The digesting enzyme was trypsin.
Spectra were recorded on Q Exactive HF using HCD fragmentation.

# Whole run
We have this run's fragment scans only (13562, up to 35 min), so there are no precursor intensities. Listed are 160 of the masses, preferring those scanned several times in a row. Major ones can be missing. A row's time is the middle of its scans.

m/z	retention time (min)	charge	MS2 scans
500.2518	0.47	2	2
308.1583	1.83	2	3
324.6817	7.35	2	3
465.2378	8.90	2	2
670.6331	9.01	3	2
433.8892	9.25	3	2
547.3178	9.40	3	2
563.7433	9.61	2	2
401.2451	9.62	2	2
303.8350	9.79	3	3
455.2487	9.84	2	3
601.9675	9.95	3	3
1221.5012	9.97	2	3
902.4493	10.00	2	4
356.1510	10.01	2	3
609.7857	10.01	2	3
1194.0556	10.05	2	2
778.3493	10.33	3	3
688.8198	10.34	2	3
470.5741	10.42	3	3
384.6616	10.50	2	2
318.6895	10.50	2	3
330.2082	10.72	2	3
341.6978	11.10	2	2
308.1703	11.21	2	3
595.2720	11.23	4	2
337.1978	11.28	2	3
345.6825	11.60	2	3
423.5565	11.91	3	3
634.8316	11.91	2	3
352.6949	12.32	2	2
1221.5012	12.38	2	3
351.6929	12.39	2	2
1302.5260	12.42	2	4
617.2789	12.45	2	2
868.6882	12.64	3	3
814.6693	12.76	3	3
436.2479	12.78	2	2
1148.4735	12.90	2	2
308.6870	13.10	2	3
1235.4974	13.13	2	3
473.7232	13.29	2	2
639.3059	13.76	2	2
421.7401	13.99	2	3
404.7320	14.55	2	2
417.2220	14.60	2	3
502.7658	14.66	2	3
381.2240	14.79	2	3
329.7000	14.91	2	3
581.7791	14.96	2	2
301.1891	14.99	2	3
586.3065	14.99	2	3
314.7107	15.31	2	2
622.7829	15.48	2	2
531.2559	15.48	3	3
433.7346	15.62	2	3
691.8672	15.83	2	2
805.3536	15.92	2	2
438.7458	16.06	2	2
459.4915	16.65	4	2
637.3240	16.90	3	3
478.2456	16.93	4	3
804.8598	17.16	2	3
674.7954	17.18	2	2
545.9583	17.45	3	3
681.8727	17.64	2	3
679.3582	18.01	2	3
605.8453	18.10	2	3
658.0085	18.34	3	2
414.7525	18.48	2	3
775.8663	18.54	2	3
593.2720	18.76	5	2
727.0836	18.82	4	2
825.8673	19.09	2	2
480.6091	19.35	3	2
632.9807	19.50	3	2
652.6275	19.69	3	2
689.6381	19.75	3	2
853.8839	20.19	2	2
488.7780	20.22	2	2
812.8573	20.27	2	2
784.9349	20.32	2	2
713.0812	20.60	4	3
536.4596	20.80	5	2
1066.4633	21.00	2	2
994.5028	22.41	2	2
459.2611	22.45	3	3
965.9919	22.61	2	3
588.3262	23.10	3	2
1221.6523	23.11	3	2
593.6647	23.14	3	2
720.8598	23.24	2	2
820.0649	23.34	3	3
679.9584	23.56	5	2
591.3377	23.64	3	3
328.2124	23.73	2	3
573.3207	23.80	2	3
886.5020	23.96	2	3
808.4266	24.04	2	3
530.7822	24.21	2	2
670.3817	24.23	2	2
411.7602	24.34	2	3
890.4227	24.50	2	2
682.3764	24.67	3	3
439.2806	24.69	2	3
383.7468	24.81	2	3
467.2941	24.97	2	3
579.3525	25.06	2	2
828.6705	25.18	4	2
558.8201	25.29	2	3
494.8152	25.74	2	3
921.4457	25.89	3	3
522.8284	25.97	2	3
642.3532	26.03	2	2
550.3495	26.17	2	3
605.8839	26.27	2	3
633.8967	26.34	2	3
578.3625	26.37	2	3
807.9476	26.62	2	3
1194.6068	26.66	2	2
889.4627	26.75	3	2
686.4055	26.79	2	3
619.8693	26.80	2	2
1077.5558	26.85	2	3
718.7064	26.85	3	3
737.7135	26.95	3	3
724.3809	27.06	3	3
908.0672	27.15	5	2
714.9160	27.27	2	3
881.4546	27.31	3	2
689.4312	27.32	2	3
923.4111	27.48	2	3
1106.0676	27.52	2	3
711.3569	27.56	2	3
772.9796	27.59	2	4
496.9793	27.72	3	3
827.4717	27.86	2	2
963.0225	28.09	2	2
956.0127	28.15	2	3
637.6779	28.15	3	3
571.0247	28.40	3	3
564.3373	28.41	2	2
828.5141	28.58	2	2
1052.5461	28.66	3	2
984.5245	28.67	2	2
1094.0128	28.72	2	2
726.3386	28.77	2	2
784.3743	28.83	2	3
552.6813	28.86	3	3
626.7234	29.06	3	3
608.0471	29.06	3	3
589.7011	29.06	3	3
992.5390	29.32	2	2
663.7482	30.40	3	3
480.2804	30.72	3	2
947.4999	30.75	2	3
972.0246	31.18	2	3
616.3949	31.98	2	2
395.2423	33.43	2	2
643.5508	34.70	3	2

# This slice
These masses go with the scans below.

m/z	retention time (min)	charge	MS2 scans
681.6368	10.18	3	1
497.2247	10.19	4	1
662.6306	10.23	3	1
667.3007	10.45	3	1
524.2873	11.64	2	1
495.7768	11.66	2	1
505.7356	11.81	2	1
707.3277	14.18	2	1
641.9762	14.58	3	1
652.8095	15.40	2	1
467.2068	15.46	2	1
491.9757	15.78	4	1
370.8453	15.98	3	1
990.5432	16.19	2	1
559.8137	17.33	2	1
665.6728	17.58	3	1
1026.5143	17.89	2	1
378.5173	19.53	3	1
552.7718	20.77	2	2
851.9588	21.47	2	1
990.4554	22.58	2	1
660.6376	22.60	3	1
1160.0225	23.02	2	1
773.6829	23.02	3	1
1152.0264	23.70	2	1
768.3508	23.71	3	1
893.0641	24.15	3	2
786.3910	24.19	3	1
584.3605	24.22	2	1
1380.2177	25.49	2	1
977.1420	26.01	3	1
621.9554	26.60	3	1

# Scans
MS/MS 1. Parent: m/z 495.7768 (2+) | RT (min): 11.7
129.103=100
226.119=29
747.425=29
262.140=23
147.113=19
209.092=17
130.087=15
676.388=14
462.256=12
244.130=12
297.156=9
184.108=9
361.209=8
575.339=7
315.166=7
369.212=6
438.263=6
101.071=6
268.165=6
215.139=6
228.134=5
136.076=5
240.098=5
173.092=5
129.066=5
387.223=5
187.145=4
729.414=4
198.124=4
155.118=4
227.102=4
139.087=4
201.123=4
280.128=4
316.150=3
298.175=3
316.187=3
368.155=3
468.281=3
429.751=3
Possible identities:
1. DKATLTVDK (confidence 99%)
Assigned peaks: 129.103 -> y1-H2O; 130.087 -> y1-NH3; 147.113 -> y1; 173.092 -> int(AT); 187.145 -> int(TL-CO); 201.123 -> int(TV); 215.139 -> int(TL); 226.119 -> b2-H2O; 227.102 -> b2-NH3; 244.130 -> b2; 262.140 -> y2; 297.156 -> b3-H2O; 298.175 -> int(TLT-H2O); 315.166 -> b3; 316.150 -> int(TVD); 316.187 -> int(TLT); 361.209 -> y3; 387.223 -> int(ATLT); 429.751 -> y8-NH3++; 438.263 -> y8++; 462.256 -> y4; 575.339 -> y5; 676.388 -> y6; 729.414 -> b7; 747.425 -> y7

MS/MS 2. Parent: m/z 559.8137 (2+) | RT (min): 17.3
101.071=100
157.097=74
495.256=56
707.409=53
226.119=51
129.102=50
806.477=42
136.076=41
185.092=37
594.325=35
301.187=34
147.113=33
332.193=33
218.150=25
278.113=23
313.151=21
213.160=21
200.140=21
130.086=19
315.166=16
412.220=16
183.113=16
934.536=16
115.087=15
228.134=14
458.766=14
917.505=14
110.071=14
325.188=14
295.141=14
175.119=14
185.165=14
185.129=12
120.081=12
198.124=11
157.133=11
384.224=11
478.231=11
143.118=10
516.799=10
Possible identities:
1. SPQVLVYNAK (confidence 75%)
2. anything else (confidence 25%)
Assigned peaks: 101.071 -> imm(Q); 129.102 -> y1-H2O; 130.086 -> y1-NH3; 136.076 -> imm(Y); 147.113 -> y1; 157.097 -> a2; 185.092 -> b2; 185.165 -> int(VL-CO); 198.124 -> int(PQ-CO); 200.140 -> y2-H2O; 213.160 -> int(VL); 218.150 -> y2; 226.119 -> int(PQ); 228.134 -> int(QV); 278.113 -> int(YN); 295.141 -> b3-H2O; 313.151 -> b3; 315.166 -> y3-NH3; 325.188 -> int(PQV); 332.193 -> y3; 384.224 -> a4; 412.220 -> b4; 478.231 -> y4-NH3; 495.256 -> y4; 594.325 -> y5; 707.409 -> y6; 806.477 -> y7; 917.505 -> y8-NH3; 934.536 -> y8

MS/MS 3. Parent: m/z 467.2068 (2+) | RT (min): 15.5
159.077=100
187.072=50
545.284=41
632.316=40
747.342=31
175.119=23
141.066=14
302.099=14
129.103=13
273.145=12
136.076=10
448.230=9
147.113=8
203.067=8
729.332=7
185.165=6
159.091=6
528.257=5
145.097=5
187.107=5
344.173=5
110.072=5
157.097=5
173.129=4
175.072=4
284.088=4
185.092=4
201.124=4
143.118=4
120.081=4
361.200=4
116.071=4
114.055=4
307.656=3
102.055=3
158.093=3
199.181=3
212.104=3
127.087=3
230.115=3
Possible identities:
1. DADSPSWR (confidence 99%)
Assigned peaks: 157.097 -> int(SP-CO); 158.093 -> y1-NH3; 159.077 -> a2; 159.091 -> imm(W); 175.072 -> int(DS-CO); 175.119 -> y1; 185.092 -> int(SP); 187.072 -> b2; 203.067 -> int(DS); 273.145 -> y4++; 284.088 -> b3-H2O; 302.099 -> b3; 307.656 -> y5-H2O++; 344.173 -> y2-NH3; 361.200 -> y2; 448.230 -> y3; 528.257 -> y4-NH3; 545.284 -> y4; 632.316 -> y5; 729.332 -> y6-H2O; 747.342 -> y6

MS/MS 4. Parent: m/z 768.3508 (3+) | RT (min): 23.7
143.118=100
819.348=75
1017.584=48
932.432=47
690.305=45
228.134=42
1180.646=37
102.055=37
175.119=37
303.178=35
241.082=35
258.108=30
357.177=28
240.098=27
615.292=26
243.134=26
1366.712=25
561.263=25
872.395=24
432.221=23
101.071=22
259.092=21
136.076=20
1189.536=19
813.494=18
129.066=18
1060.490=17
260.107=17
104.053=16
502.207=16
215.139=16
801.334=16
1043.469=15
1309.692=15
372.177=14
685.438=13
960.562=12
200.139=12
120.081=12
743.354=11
Possible identities:
1. MQQNIQELEEQLEEEEGAR (confidence 99%)
Assigned peaks: 101.071 -> imm(Q); 102.055 -> imm(E); 104.053 -> imm(M); 129.066 -> int(GA); 175.119 -> y1; 200.139 -> int(NI-CO); 215.139 -> int(EL-CO); 228.134 -> int(NI); 240.098 -> int(QE-H2O); 241.082 -> int(EE-H2O); 243.134 -> int(EL); 258.108 -> int(QE); 259.092 -> int(EE); 260.107 -> b2; 303.178 -> y3; 372.177 -> int(ELE); 432.221 -> y4; 502.207 -> b4; 561.263 -> y5; 615.292 -> b5; 690.305 -> y6; 743.354 -> b6; 801.334 -> y7-H2O; 819.348 -> y7; 872.395 -> b7; 932.432 -> y8; 1043.469 -> y9-NH3; 1060.490 -> y9; 1189.536 -> y10

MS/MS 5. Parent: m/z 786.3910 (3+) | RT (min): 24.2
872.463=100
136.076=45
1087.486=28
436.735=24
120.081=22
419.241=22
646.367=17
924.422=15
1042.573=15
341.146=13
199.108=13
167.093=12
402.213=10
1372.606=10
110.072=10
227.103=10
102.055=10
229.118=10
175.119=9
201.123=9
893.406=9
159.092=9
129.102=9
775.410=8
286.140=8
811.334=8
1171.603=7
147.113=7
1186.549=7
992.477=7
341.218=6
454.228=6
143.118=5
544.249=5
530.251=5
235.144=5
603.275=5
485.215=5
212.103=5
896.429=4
Possible identities:
1. FEAHPNDLYVEGLPENIPFR (confidence 99%)
Assigned peaks: 102.055 -> imm(E); 110.072 -> imm(H); 120.081 -> imm(F); 136.076 -> imm(Y); 175.119 -> y1; 199.108 -> int(PE-CO); 201.123 -> int(DL-CO); 212.103 -> int(PN); 227.103 -> int(PE); 229.118 -> int(DL); 286.140 -> int(VEG); 341.146 -> int(PEN); 402.213 -> y3-NH3; 419.241 -> y3; 436.735 -> y7++; 454.228 -> int(LPEN); 485.215 -> b4; 544.249 -> b9++; 603.275 -> int(PNDLY); 646.367 -> y5; 775.410 -> y6; 811.334 -> b7; 872.463 -> y7; 896.429 -> a8; 924.422 -> b8; 1042.573 -> y9; 1087.486 -> b9; 1171.603 -> y10; 1186.549 -> b10; 1372.606 -> b12

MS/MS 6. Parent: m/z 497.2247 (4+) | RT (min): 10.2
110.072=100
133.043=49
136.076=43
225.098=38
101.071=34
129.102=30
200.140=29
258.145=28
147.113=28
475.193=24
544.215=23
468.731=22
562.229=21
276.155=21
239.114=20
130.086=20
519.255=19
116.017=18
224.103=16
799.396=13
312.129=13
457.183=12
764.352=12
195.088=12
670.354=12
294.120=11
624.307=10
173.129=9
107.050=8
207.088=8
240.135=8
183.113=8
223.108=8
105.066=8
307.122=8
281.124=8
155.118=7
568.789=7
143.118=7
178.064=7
Possible identities:
1. HSSYSC[Carbamidomethyl]QVTHEGHTVEK (confidence 99%)
Assigned peaks: 101.071 -> imm(Q); 110.072 -> imm(H); 129.102 -> y1-H2O; 130.086 -> y1-NH3; 133.043 -> imm(C(cam)); 136.076 -> imm(Y); 147.113 -> y1; 195.088 -> int(GH); 207.088 -> b2-H2O; 225.098 -> b2; 239.114 -> int(TH); 258.145 -> y2-H2O; 276.155 -> y2; 294.120 -> b3-H2O; 312.129 -> b3; 457.183 -> b4-H2O; 468.731 -> y8++; 475.193 -> b4; 519.255 -> y9++; 544.215 -> b5-H2O; 562.229 -> b5; 568.789 -> y10++; 624.307 -> y11-NH3++; 670.354 -> y6; 799.396 -> y7

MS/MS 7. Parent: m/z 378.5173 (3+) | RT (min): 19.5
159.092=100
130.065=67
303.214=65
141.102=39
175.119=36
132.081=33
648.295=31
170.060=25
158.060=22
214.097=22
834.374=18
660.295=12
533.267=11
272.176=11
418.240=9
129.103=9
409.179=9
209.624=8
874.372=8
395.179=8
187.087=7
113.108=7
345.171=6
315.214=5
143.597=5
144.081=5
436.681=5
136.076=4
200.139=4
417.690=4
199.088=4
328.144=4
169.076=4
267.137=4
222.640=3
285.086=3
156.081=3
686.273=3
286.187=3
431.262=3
Possible identities:
1. IWWDDDKR (confidence 95%)
Assigned peaks: 143.597 -> y2-NH3++; 159.092 -> imm(W); 175.119 -> y1; 209.624 -> y3++; 267.137 -> y4++; 272.176 -> a2; 286.187 -> y2-NH3; 303.214 -> y2; 409.179 -> y6-NH3++; 417.690 -> y6++; 418.240 -> y3; 533.267 -> y4; 648.295 -> y5; 834.374 -> y6

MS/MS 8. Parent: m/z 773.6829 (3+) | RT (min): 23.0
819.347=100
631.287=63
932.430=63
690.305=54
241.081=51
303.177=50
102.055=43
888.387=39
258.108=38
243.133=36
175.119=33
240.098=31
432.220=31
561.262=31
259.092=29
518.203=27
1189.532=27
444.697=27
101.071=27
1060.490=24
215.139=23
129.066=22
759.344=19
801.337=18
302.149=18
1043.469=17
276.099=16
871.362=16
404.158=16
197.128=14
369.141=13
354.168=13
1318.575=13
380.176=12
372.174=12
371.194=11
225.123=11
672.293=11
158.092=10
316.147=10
Compared with scan 4, this peptide measures about 16.00 Da heavier. Recurring here: scan 4's y3, y4, y5, y6, y7, y8, y9 and y10. Shifted by that mass: scan 4's b2 to 276.099, b4 to 518.203, b5 to 631.287, b6 to 759.344, b7 to 888.387.
Possible identities:
1. M[Oxidation]QQNIQELEEQLEEEEGAR (confidence 99%)
Assigned peaks: 101.071 -> imm(Q); 102.055 -> imm(E); 129.066 -> int(GA); 158.092 -> y1-NH3; 175.119 -> y1; 215.139 -> int(EL-CO); 225.123 -> int(EL-H2O); 240.098 -> int(QE-H2O); 241.081 -> int(EE-H2O); 243.133 -> int(EL); 258.108 -> int(QE); 259.092 -> int(EE); 276.099 -> b2; 303.177 -> y3; 354.168 -> int(ELE-H2O); 371.194 -> int(IQE); 372.174 -> int(ELE); 404.158 -> b3; 432.220 -> y4; 518.203 -> b4; 561.262 -> y5; 631.287 -> b5; 672.293 -> y6-H2O; 690.305 -> y6; 759.344 -> b6; 801.337 -> y7-H2O; 819.347 -> y7; 871.362 -> b7-NH3; 888.387 -> b7; 932.430 -> y8; 1043.469 -> y9-NH3; 1060.490 -> y9; 1189.532 -> y10; 1318.575 -> y11

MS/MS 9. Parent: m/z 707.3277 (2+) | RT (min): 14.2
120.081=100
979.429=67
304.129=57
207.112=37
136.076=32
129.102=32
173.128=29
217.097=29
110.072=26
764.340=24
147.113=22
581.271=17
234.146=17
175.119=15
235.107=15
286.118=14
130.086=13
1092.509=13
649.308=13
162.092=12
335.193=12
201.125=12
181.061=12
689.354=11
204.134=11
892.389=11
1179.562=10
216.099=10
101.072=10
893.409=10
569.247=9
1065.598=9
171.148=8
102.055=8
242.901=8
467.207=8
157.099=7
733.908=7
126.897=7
Possible identities:
1. FSSLSQDQDATSK (confidence 99%)
Assigned peaks: 101.072 -> imm(Q); 120.081 -> imm(F); 129.102 -> y1-H2O; 130.086 -> y1-NH3; 147.113 -> y1; 173.128 -> int(SL-CO); 201.125 -> int(SL); 207.112 -> a2; 216.099 -> int(SQ); 217.097 -> b2-H2O; 234.146 -> y2; 235.107 -> b2; 304.129 -> b3-H2O; 335.193 -> y3; 581.271 -> y11-H2O++; 649.308 -> y6; 764.340 -> y7; 892.389 -> y8; 893.409 -> b8; 979.429 -> y9; 1092.509 -> y10; 1179.562 -> y11

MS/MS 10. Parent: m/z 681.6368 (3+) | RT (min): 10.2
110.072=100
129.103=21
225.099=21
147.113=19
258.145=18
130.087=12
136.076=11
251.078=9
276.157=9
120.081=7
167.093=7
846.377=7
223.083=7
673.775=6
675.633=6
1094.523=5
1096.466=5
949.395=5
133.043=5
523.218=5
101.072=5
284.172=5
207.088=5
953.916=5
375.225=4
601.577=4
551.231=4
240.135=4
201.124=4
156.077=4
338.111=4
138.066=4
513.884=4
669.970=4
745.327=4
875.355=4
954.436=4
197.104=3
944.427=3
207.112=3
Possible identities:
1. HSSYSC[Carbamidomethyl]QVTH[Carbamidomethyl]EGHTVEK (confidence 15%)
2. HSSYSC[Carbamidomethyl]QVTHEGH[Carbamidomethyl]TVEK (confidence 15%)
3. HSSYSC[Carbamidomethyl]QVTHE[Carbamidomethyl]GHTVEK (confidence 5%)
4. anything else (confidence 65%)
Assigned peaks, assuming the first: 101.072 -> imm(Q); 110.072 -> imm(H); 129.103 -> y1-H2O; 130.087 -> y1-NH3; 133.043 -> imm(C(cam)); 136.076 -> imm(Y); 147.113 -> y1; 197.104 -> a2; 201.124 -> int(VT); 207.088 -> b2-H2O; 225.099 -> b2; 258.145 -> y2-H2O; 276.157 -> y2; 375.225 -> y3; 675.633 -> p-H2O+++; 944.427 -> y16-H2O++; 1094.523 -> y9

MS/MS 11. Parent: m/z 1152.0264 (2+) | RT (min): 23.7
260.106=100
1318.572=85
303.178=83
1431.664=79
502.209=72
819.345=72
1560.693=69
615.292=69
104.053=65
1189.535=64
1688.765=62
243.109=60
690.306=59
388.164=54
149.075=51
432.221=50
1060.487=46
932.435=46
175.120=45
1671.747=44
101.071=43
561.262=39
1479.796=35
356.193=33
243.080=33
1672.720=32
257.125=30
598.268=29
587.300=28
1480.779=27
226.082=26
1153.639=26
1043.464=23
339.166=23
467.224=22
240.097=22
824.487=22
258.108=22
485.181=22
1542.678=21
The same neutral mass as scan 4, in a different charge state and at about the same time. Recurring here: that scan's y3, y4, y5, y6, y7, y8, y9 and y10.
Possible identities:
1. MQQNIQELEEQLEEEEGAR (confidence 99%)
Assigned peaks: 101.071 -> imm(Q); 104.053 -> imm(M); 175.120 -> y1; 240.097 -> int(QE-H2O); 243.080 -> b2-NH3; 243.109 -> int(QN); 257.125 -> int(QQ); 258.108 -> int(QE); 260.106 -> b2; 303.178 -> y3; 356.193 -> int(QNI); 388.164 -> b3; 432.221 -> y4; 485.181 -> b4-NH3; 502.209 -> b4; 561.262 -> y5; 587.300 -> a5; 598.268 -> b5-NH3; 615.292 -> b5; 690.306 -> y6; 819.345 -> y7; 932.435 -> y8; 1043.464 -> y9-NH3; 1060.487 -> y9; 1189.535 -> y10; 1318.572 -> y11; 1431.664 -> y12; 1542.678 -> y13-H2O; 1560.693 -> y13; 1671.747 -> y14-NH3; 1688.765 -> y14

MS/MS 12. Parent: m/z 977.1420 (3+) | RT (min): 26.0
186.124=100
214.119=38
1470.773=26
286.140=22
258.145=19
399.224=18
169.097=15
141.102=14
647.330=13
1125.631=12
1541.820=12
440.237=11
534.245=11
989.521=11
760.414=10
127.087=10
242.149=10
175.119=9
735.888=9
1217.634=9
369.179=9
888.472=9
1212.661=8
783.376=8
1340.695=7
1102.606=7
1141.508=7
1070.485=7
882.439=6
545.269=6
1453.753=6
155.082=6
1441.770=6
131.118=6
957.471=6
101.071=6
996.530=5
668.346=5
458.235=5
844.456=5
Possible identities:
1. NVNTGDVNVEM[Oxidation]NAAPGIDLTQLLNNMR (confidence 60%)
2. NVNTGDVNVEMNAAP[Oxidation]GIDLTQLLNNMR (confidence 30%)
Assigned peaks, assuming the first: 101.071 -> imm(Q); 127.087 -> int(PG-CO); 141.102 -> int(AP-CO); 155.082 -> int(PG); 169.097 -> int(AP); 175.119 -> y1; 186.124 -> a2; 214.119 -> b2; 242.149 -> int(QL); 286.140 -> int(GID); 399.224 -> int(GIDL); 534.245 -> y4; 647.330 -> y5; 760.414 -> y6; 888.472 -> y7; 989.521 -> y8; 1102.606 -> y9; 1217.634 -> y10

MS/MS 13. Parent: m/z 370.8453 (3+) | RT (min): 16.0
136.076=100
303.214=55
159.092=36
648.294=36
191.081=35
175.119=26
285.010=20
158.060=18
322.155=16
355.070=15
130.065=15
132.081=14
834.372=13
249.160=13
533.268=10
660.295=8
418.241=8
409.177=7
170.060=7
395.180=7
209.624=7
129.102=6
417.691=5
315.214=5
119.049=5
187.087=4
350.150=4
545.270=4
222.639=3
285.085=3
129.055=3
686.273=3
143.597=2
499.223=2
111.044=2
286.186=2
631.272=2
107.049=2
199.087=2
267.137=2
Possible identities:
1. IYWDDDKR (confidence 99%)
Assigned peaks: 136.076 -> imm(Y); 143.597 -> y2-NH3++; 159.092 -> imm(W); 175.119 -> y1; 209.624 -> y3++; 249.160 -> a2; 267.137 -> y4++; 286.186 -> y2-NH3; 303.214 -> y2; 322.155 -> int(YW-CO); 350.150 -> int(YW); 409.177 -> y6-NH3++; 417.691 -> y6++; 418.241 -> y3; 499.223 -> y7++; 533.268 -> y4; 631.272 -> y5-NH3; 648.294 -> y5; 834.372 -> y6

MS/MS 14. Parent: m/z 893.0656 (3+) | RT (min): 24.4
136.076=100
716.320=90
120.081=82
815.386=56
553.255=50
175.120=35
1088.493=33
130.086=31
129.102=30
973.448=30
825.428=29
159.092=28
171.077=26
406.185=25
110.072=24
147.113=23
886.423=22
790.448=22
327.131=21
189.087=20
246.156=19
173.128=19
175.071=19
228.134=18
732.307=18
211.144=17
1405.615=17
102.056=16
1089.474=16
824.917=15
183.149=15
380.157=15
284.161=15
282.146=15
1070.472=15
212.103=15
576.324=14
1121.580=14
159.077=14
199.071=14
Possible identities:
1. SSSTAYM[Oxidation]QLSSLTSEDSAVYFC[Carbamidomethyl]AR (confidence 90%)
Assigned peaks: 102.056 -> imm(E); 120.081 -> imm(F); 136.076 -> imm(Y); 159.077 -> int(SA); 171.077 -> int(ST-H2O); 175.071 -> b2; 175.120 -> y1; 189.087 -> int(ST); 246.156 -> y2; 406.185 -> y3; 553.255 -> y4; 716.320 -> y5; 815.386 -> y6; 886.423 -> y7; 973.448 -> y8; 1070.472 -> y9-H2O; 1088.493 -> y9; 1405.615 -> y12

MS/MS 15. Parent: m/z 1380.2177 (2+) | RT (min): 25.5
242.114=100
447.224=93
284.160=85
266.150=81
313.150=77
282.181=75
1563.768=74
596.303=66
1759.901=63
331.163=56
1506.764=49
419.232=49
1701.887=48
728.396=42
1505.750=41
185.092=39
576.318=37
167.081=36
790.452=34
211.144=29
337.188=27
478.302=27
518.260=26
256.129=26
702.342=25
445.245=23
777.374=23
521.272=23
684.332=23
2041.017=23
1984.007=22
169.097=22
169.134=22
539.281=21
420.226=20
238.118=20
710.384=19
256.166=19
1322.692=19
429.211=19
Possible identities:
1. TPPSVYPLAPGSAAQTNSMVTLGC[Carbamidomethyl]LVK (confidence 60%)
2. PSAVTESSDDTVSLLRSHRNLFLSK (confidence 5%)
3. anything else (confidence 35%)
Assigned peaks, assuming the first: 576.318 -> y5; 790.452 -> y7; 1322.692 -> y12

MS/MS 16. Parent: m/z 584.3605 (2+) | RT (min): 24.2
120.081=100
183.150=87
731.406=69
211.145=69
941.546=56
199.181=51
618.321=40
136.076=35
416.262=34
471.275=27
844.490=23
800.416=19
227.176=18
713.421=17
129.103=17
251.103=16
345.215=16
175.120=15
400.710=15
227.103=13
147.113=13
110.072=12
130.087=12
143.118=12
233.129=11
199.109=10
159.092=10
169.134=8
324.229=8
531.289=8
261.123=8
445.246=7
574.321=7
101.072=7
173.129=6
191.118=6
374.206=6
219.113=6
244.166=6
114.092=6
Possible identities:
1. IIPLISDAGLR (confidence 99%)
Assigned peaks: 175.120 -> y1; 199.181 -> a2; 227.176 -> b2; 324.229 -> b3; 416.262 -> y4; 471.275 -> y9++; 531.289 -> y5; 618.321 -> y6; 731.406 -> y7; 844.490 -> y8; 941.546 -> y9

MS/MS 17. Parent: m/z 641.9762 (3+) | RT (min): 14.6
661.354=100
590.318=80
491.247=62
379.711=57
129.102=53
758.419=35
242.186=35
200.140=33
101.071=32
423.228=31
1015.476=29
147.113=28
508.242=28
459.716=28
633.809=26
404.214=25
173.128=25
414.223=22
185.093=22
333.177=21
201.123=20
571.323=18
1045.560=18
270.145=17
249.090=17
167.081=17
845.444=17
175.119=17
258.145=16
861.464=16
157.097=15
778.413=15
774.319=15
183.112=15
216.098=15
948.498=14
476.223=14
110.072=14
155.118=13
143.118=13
Possible identities:
1. GNIM[Oxidation]MTQSPSSLAVSAGEK (confidence 55%)
2. GNIMM[Oxidation]TQSPSSLAVSAGEK (confidence 45%)
Assigned peaks, assuming the first: 101.071 -> imm(Q); 129.102 -> y1-H2O; 147.113 -> y1; 216.098 -> int(SAG); 258.145 -> y2-H2O; 333.177 -> y3; 404.214 -> y4; 491.247 -> y5; 590.318 -> y6; 661.354 -> y7; 774.319 -> b7-H2O; 861.464 -> y9; 948.498 -> y10; 1045.560 -> y11

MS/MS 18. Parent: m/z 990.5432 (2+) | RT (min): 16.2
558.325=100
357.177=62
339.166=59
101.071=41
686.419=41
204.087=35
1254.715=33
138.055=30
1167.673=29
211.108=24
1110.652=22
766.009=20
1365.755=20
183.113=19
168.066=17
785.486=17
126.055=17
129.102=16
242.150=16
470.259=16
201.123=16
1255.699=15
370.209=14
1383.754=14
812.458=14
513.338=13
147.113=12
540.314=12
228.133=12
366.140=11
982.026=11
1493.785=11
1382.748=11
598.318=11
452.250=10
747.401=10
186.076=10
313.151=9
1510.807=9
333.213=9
Possible identities:
1. EVQLQQSGPEVVKPGASVK (confidence 75%)
2. anything else (confidence 25%)
Assigned peaks: 101.071 -> imm(Q); 129.102 -> y1-H2O; 147.113 -> y1; 201.123 -> a2; 211.108 -> b2-H2O; 228.133 -> int(VQ); 242.150 -> int(QL); 313.151 -> int(PGAS); 333.213 -> y3; 339.166 -> b3-H2O; 357.177 -> b3; 370.209 -> int(QLQ); 452.250 -> b4-H2O; 470.259 -> b4; 540.314 -> y6-H2O; 558.325 -> y6; 598.318 -> b5; 686.419 -> y7; 747.401 -> y15-NH3++; 785.486 -> y8; 812.458 -> y16++; 982.026 -> p-NH3++; 1110.652 -> y11; 1167.673 -> y12; 1254.715 -> y13; 1382.748 -> y14; 1383.754 -> y14 13C; 1493.785 -> y15-NH3; 1510.807 -> y15

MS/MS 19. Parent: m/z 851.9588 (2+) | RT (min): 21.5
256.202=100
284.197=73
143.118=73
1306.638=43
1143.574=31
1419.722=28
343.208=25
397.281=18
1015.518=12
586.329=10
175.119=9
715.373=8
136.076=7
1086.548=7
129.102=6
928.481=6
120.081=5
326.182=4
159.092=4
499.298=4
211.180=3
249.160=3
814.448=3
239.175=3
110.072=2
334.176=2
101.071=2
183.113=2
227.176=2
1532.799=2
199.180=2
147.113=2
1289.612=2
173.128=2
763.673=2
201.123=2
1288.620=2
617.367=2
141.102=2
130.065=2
Possible identities:
1. [Carbamyl]-LLIYAASNVESGVPAR (confidence 60%)
2. anything else (confidence 40%)
Assigned peaks: 129.102 -> a1; 136.076 -> imm(Y); 175.119 -> y1; 326.182 -> y3-NH3; 343.208 -> y3; 499.298 -> y5; 586.329 -> y6; 617.367 -> b5; 715.373 -> y7; 814.448 -> y8; 928.481 -> y9; 1015.518 -> y10; 1086.548 -> y11

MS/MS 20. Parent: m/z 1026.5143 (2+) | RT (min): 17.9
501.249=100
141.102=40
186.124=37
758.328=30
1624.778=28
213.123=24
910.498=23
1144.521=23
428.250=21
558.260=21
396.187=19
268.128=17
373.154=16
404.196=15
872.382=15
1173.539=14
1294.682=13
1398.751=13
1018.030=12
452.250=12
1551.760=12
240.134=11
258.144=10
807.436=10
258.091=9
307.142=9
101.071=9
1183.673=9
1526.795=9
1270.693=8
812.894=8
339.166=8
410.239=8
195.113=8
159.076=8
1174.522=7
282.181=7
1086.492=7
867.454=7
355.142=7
Possible identities:
1. [Carbamidomethyl]-KLEPSGPISTINPC[Carbamidomethyl]PPC[Carbamidomethyl]K (confidence 60%)
2. K[Carbamidomethyl]LEPSGPISTINPC[Carbamidomethyl]PPC[Carbamidomethyl]K (confidence 25%)
Assigned peaks, assuming the first: 186.124 -> b1; 195.113 -> int(PP); 258.091 -> int(PC[Carbamidomethyl]); 282.181 -> b2-NH3; 307.142 -> y2; 339.166 -> int(PSGP); 355.142 -> int(PC[Carbamidomethyl]P); 404.196 -> y3; 410.239 -> b3-H2O; 428.250 -> b3; 452.250 -> int(PSGPI); 501.249 -> y4; 758.328 -> y6; 812.894 -> y15++; 872.382 -> y7; 1086.492 -> y9; 1173.539 -> y10; 1294.682 -> b12; 1551.760 -> b14; 1624.778 -> y15

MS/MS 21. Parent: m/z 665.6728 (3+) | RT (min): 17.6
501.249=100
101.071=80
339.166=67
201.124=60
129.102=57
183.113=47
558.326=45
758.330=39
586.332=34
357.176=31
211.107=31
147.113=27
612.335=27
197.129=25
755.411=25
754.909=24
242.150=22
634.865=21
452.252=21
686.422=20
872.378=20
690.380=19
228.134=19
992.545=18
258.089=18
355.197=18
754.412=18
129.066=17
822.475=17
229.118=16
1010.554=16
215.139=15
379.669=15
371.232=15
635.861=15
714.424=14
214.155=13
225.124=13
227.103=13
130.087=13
Possible identities:
1. KLEPSGPISTINPC[Carbamidomethyl]PPC[Carbamidomethyl]K (confidence 99%)
Assigned peaks: 129.102 -> y1-H2O; 130.087 -> y1-NH3; 147.113 -> y1; 339.166 -> int(PSGP); 355.197 -> b7++; 371.232 -> b3; 379.669 -> y6++; 452.252 -> int(PSGPI); 501.249 -> y4; 612.335 -> b6; 758.330 -> y6; 822.475 -> b8; 872.378 -> y7; 992.545 -> b10-H2O; 1010.554 -> b10

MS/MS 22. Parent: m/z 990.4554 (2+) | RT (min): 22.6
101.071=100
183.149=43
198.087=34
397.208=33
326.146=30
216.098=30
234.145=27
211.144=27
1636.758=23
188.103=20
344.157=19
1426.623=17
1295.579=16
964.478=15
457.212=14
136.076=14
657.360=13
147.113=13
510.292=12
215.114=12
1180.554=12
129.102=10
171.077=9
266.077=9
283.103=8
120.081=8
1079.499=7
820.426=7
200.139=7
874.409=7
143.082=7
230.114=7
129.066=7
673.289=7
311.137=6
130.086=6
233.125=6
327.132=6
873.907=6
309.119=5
Possible identities:
1. NTQPIMDTDGSYFIYSK (confidence 99%)
Assigned peaks: 101.071 -> imm(Q); 120.081 -> imm(F); 129.102 -> y1-H2O; 130.086 -> y1-NH3; 136.076 -> imm(Y); 147.113 -> y1; 183.149 -> int(PI-CO); 188.103 -> a2; 198.087 -> b2-H2O; 211.144 -> int(PI); 216.098 -> b2; 230.114 -> int(TQ); 234.145 -> y2; 311.137 -> int(YF); 326.146 -> b3-H2O; 327.132 -> b3-NH3; 344.157 -> b3; 397.208 -> y3; 457.212 -> int(PIMD); 510.292 -> y4; 657.360 -> y5; 673.289 -> int(PIMDTD); 820.426 -> y6; 873.907 -> y15-H2O++; 874.409 -> y15-H2O++ 13C; 964.478 -> y8; 1079.499 -> y9; 1180.554 -> y10; 1295.579 -> y11; 1426.623 -> y12; 1636.758 -> y14

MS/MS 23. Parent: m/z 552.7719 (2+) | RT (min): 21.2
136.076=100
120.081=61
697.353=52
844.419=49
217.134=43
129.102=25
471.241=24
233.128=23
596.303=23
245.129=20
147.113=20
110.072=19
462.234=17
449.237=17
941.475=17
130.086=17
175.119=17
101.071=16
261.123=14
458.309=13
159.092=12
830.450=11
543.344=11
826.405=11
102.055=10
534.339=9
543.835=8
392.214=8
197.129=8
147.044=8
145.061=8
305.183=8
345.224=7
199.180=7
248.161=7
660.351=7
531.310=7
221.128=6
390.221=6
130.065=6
Possible identities:
1. YPFTFGSGTK (confidence 75%)
2. anything else (confidence 25%)
Assigned peaks: 120.081 -> imm(F); 129.102 -> y1-H2O; 130.086 -> y1-NH3; 136.076 -> imm(Y); 145.061 -> int(GS); 147.113 -> y1; 217.134 -> int(PF-CO); 233.128 -> a2; 245.129 -> int(PF); 248.161 -> y2; 261.123 -> b2; 305.183 -> y3; 392.214 -> y4; 449.237 -> y5; 462.234 -> y9-H2O++; 471.241 -> y9++; 596.303 -> y6; 697.353 -> y7; 826.405 -> y8-H2O; 844.419 -> y8; 941.475 -> y9

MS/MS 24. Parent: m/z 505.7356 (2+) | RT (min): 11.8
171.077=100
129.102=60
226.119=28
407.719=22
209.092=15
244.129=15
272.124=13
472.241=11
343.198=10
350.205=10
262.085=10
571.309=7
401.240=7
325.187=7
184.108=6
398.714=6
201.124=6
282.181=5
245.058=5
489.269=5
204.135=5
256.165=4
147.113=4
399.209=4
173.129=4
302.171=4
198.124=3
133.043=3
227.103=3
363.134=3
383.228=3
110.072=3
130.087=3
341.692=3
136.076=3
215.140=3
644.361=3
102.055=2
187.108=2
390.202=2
Possible identities: no confident match

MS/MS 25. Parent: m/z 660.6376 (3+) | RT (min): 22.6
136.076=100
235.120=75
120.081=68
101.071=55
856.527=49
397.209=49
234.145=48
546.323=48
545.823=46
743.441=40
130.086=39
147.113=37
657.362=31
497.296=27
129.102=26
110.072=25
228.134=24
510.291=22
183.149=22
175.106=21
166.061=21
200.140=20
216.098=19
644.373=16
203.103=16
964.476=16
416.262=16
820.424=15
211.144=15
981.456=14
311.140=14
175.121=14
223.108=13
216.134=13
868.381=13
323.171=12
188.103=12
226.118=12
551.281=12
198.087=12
The same neutral mass as scan 22, at another charge and at about the same time. Recurring here: scan 22's b2, y1, y2, y3, y4, y5, y6 and y8.
Possible identities:
1. NTQPIMDTDGSYFIYSK (confidence 99%)
Assigned peaks: 101.071 -> imm(Q); 120.081 -> imm(F); 129.102 -> y1-H2O; 130.086 -> y1-NH3; 136.076 -> imm(Y); 147.113 -> y1; 183.149 -> int(PI-CO); 188.103 -> a2; 198.087 -> b2-H2O; 211.144 -> int(PI); 216.098 -> b2; 216.134 -> y2-H2O; 226.118 -> int(QP); 234.145 -> y2; 311.140 -> int(YF); 397.209 -> y3; 510.291 -> y4; 657.362 -> y5; 820.424 -> y6; 964.476 -> y8
Likely co-fragmented peptide: LDPHLVLDQLR (2+, m/z 659.88): 416.262 -> y3; 644.373 -> y5; 743.441 -> y6; 856.527 -> y7

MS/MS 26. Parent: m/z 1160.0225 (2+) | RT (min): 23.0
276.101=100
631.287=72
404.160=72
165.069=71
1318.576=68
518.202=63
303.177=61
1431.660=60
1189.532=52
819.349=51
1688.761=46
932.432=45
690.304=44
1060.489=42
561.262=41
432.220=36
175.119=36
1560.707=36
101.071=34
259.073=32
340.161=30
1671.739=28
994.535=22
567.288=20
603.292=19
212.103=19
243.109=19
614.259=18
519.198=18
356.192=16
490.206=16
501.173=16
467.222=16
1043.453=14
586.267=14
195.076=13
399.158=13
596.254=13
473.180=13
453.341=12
Same neutral mass as scan 8, in a different charge state and at about the same time. The peaks in common include that scan's y4, y5, y6, y7, y8, y9, y10 and y11.
Possible identities:
1. M[Oxidation]QQNIQELEEQLEEEEGAR (confidence 99%)
Assigned peaks: 101.071 -> imm(Q); 175.119 -> y1; 212.103 -> b2-CH4SO; 243.109 -> int(QN); 259.073 -> b2-NH3; 276.101 -> b2; 303.177 -> y3; 340.161 -> b3-CH4SO; 356.192 -> int(QNI); 404.160 -> b3; 432.220 -> y4; 490.206 -> a4; 501.173 -> b4-NH3; 518.202 -> b4; 561.262 -> y5; 567.288 -> b5-CH4SO; 586.267 -> y10-H2O++; 603.292 -> a5; 614.259 -> b5-NH3; 631.287 -> b5; 690.304 -> y6; 819.349 -> y7; 932.432 -> y8; 1060.489 -> y9; 1189.532 -> y10; 1318.576 -> y11; 1431.660 -> y12; 1560.707 -> y13; 1671.739 -> y14-NH3; 1688.761 -> y14

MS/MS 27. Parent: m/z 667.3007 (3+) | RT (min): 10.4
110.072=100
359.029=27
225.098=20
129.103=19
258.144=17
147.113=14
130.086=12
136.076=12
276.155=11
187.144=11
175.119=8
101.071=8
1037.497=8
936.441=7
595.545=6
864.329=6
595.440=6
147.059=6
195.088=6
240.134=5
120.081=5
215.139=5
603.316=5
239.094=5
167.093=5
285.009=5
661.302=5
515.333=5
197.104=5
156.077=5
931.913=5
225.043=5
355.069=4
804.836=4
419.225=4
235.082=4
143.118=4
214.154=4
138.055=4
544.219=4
Possible identities:
1. HSSYSC[Propionamide]QVTHEGHTVEK (confidence 35%)
2. anything else (confidence 65%)
Assigned peaks: 101.071 -> imm(Q); 110.072 -> imm(H); 129.103 -> y1-H2O; 130.086 -> y1-NH3; 136.076 -> imm(Y); 147.113 -> y1; 167.093 -> int(GH-CO); 195.088 -> int(GH); 197.104 -> a2; 225.098 -> b2; 258.144 -> y2-H2O; 276.155 -> y2; 544.219 -> b5-H2O; 661.302 -> p-H2O+++; 804.836 -> b14-NH3++; 864.329 -> b7; 931.913 -> y16++; 936.441 -> y8; 1037.497 -> y9

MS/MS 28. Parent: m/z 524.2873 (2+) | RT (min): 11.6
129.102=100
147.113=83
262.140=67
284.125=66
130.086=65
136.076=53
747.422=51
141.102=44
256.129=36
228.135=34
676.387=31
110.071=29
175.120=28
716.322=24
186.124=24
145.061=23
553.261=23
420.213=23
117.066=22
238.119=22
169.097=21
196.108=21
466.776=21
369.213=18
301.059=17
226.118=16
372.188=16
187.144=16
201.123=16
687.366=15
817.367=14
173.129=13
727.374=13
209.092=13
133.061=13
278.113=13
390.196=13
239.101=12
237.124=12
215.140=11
Possible identities:
1. DK[Carbamidomethyl]ATLTVDK (confidence 40%)
2. [Carbamidomethyl]-DKATLTVDK (confidence 25%)
3. anything else (confidence 35%)
Assigned peaks, assuming the first: 129.102 -> y1-H2O; 130.086 -> y1-NH3; 147.113 -> y1; 237.124 -> b4++; 262.140 -> y2; 284.125 -> b2-NH3; 372.188 -> b3; 466.776 -> y8++; 676.387 -> y6; 687.366 -> b6; 747.422 -> y7

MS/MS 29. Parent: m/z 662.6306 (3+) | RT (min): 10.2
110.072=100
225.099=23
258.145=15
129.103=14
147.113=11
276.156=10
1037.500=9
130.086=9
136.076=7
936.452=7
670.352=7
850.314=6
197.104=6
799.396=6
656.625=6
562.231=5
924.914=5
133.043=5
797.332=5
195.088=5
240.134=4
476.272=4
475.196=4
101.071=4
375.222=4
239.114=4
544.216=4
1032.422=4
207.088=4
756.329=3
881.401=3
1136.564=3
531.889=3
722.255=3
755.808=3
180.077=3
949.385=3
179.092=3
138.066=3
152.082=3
Same neutral mass as scan 6, at another charge and at about the same time. The peaks in common include that scan's b2, b4, b5, y1, y2, y6 and y7.
Possible identities:
1. HSSYSC[Carbamidomethyl]QVTHEGHTVEK (confidence 99%)
Assigned peaks: 101.071 -> imm(Q); 110.072 -> imm(H); 129.103 -> y1-H2O; 130.086 -> y1-NH3; 133.043 -> imm(C(cam)); 136.076 -> imm(Y); 147.113 -> y1; 195.088 -> int(GH); 197.104 -> a2; 207.088 -> b2-H2O; 225.099 -> b2; 239.114 -> int(TH); 258.145 -> y2-H2O; 276.156 -> y2; 375.222 -> y3; 475.196 -> b4; 476.272 -> y4; 544.216 -> b5-H2O; 562.231 -> b5; 656.625 -> p-H2O+++; 670.352 -> y6; 722.255 -> b6; 755.808 -> b13++; 797.332 -> b14-H2O++; 799.396 -> y7; 850.314 -> b7; 881.401 -> y15++; 924.914 -> y16++; 936.452 -> y8; 949.385 -> b8; 1032.422 -> b9-H2O; 1037.500 -> y9; 1136.564 -> y10

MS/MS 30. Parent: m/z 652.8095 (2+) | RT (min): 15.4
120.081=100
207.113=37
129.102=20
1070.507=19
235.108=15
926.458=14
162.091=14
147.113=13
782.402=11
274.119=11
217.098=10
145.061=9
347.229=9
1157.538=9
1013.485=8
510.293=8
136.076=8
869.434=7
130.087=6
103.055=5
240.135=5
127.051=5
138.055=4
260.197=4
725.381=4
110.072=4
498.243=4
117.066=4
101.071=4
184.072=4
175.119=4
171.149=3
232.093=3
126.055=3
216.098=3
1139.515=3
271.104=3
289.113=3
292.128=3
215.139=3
Possible identities:
1. FSGSGSGSQYSLK (confidence 75%)
2. anything else (confidence 25%)
Assigned peaks: 101.071 -> imm(Q); 117.066 -> int(SG-CO); 120.081 -> imm(F); 127.051 -> int(SG-H2O); 129.102 -> y1-H2O; 130.087 -> y1-NH3; 136.076 -> imm(Y); 145.061 -> int(SG); 147.113 -> y1; 207.113 -> a2; 216.098 -> int(SQ); 217.098 -> b2-H2O; 232.093 -> int(SGS); 235.108 -> b2; 260.197 -> y2; 274.119 -> b3-H2O; 289.113 -> int(SGSG); 292.128 -> b3; 347.229 -> y3; 498.243 -> y10-H2O++; 510.293 -> y4; 725.381 -> y6; 782.402 -> y7; 869.434 -> y8; 926.458 -> y9; 1013.485 -> y10; 1070.507 -> y11; 1157.538 -> y12

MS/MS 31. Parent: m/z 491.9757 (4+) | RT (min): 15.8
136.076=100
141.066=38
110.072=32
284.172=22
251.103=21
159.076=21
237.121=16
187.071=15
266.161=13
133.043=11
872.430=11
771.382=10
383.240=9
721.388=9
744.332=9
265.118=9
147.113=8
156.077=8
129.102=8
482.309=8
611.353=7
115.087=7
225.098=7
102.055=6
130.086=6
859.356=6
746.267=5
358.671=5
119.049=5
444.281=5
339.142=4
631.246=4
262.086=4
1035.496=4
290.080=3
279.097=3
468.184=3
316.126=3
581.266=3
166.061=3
Possible identities:
1. ADYESHNLYTC[Carbamidomethyl]EVVHK (confidence 99%)
Assigned peaks: 102.055 -> imm(E); 110.072 -> imm(H); 129.102 -> y1-H2O; 130.086 -> y1-NH3; 133.043 -> imm(C(cam)); 136.076 -> imm(Y); 147.113 -> y1; 159.076 -> a2; 187.071 -> b2; 225.098 -> int(SH); 251.103 -> int(DY-CO); 262.086 -> int(TC[Carbamidomethyl]); 265.118 -> int(YT); 266.161 -> y2-H2O; 279.097 -> int(DY); 284.172 -> y2; 290.080 -> int(C[Carbamidomethyl]E); 339.142 -> int(SHN); 383.240 -> y3; 468.184 -> int(ESHN); 482.309 -> y4; 611.353 -> y5; 771.382 -> y6; 872.430 -> y7; 1035.496 -> y8

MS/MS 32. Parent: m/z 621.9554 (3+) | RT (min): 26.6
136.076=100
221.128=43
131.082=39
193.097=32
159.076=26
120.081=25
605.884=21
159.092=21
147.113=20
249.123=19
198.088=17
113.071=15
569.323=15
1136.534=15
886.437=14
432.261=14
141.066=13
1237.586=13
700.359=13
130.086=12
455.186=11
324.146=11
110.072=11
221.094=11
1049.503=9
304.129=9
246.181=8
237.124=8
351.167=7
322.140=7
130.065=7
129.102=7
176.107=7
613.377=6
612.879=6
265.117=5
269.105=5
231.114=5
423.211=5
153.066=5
Possible identities:
1. ASGYTFTSYWMHWVK (confidence 99%)
Assigned peaks: 110.072 -> imm(H); 120.081 -> imm(F); 129.102 -> y1-H2O; 130.086 -> y1-NH3; 131.082 -> a2; 136.076 -> imm(Y); 141.066 -> b2-H2O; 147.113 -> y1; 159.076 -> b2; 159.092 -> imm(W); 193.097 -> int(GY-CO); 198.088 -> b3-H2O; 221.094 -> int(GY); 221.128 -> int(TF-CO); 231.114 -> int(TF-H2O); 237.124 -> int(YT-CO); 246.181 -> y2; 249.123 -> int(TF); 265.117 -> int(YT); 269.105 -> int(MH); 304.129 -> int(GYT-H2O); 322.140 -> int(GYT); 324.146 -> int(HW); 423.211 -> int(HWV); 432.261 -> y3; 455.186 -> int(WMH); 569.323 -> y4; 700.359 -> y5; 886.437 -> y6; 1049.503 -> y7; 1136.534 -> y8; 1237.586 -> y9

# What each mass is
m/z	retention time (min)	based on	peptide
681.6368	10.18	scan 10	HSSYSC[Carbamidomethyl]QVTH[Carbamidomethyl]EGHTVEK (only a guess)
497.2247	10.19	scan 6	HSSYSC[Carbamidomethyl]QVTHEGHTVEK
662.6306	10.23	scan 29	HSSYSC[Carbamidomethyl]QVTHEGHTVEK
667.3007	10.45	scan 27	HSSYSC[Propionamide]QVTHEGHTVEK (only a guess)
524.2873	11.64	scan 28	DK[Carbamidomethyl]ATLTVDK (only a guess)
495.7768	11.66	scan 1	DKATLTVDK
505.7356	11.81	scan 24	unknown
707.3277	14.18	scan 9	FSSLSQDQDATSK
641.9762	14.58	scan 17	GNIM[Oxidation]MTQSPSSLAVSAGEK (site uncertain)
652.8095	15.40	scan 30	FSGSGSGSQYSLK (uncertain)
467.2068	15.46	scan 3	DADSPSWR
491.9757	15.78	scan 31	ADYESHNLYTC[Carbamidomethyl]EVVHK
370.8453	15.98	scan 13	IYWDDDKR
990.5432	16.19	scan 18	EVQLQQSGPEVVKPGASVK (uncertain)
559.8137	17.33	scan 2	SPQVLVYNAK (uncertain)
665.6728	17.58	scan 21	KLEPSGPISTINPC[Carbamidomethyl]PPC[Carbamidomethyl]K
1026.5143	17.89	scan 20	[Carbamidomethyl]-KLEPSGPISTINPC[Carbamidomethyl]PPC[Carbamidomethyl]K (site uncertain)
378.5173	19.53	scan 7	IWWDDDKR
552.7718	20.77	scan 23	YPFTFGSGTK (uncertain)
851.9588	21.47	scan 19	[Carbamyl]-LLIYAASNVESGVPAR (uncertain)
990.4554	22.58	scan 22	NTQPIMDTDGSYFIYSK
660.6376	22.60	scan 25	NTQPIMDTDGSYFIYSK
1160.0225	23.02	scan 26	M[Oxidation]QQNIQELEEQLEEEEGAR
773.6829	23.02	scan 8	M[Oxidation]QQNIQELEEQLEEEEGAR
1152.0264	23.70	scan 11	MQQNIQELEEQLEEEEGAR
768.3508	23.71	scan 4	MQQNIQELEEQLEEEEGAR
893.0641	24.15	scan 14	SSSTAYM[Oxidation]QLSSLTSEDSAVYFC[Carbamidomethyl]AR
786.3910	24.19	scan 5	FEAHPNDLYVEGLPENIPFR
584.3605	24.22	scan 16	IIPLISDAGLR
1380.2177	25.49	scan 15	TPPSVYPLAPGSAAQTNSMVTLGC[Carbamidomethyl]LVK (uncertain)
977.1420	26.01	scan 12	NVNTGDVNVEM[Oxidation]NAAPGIDLTQLLNNMR (site uncertain)
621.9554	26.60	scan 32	ASGYTFTSYWMHWVK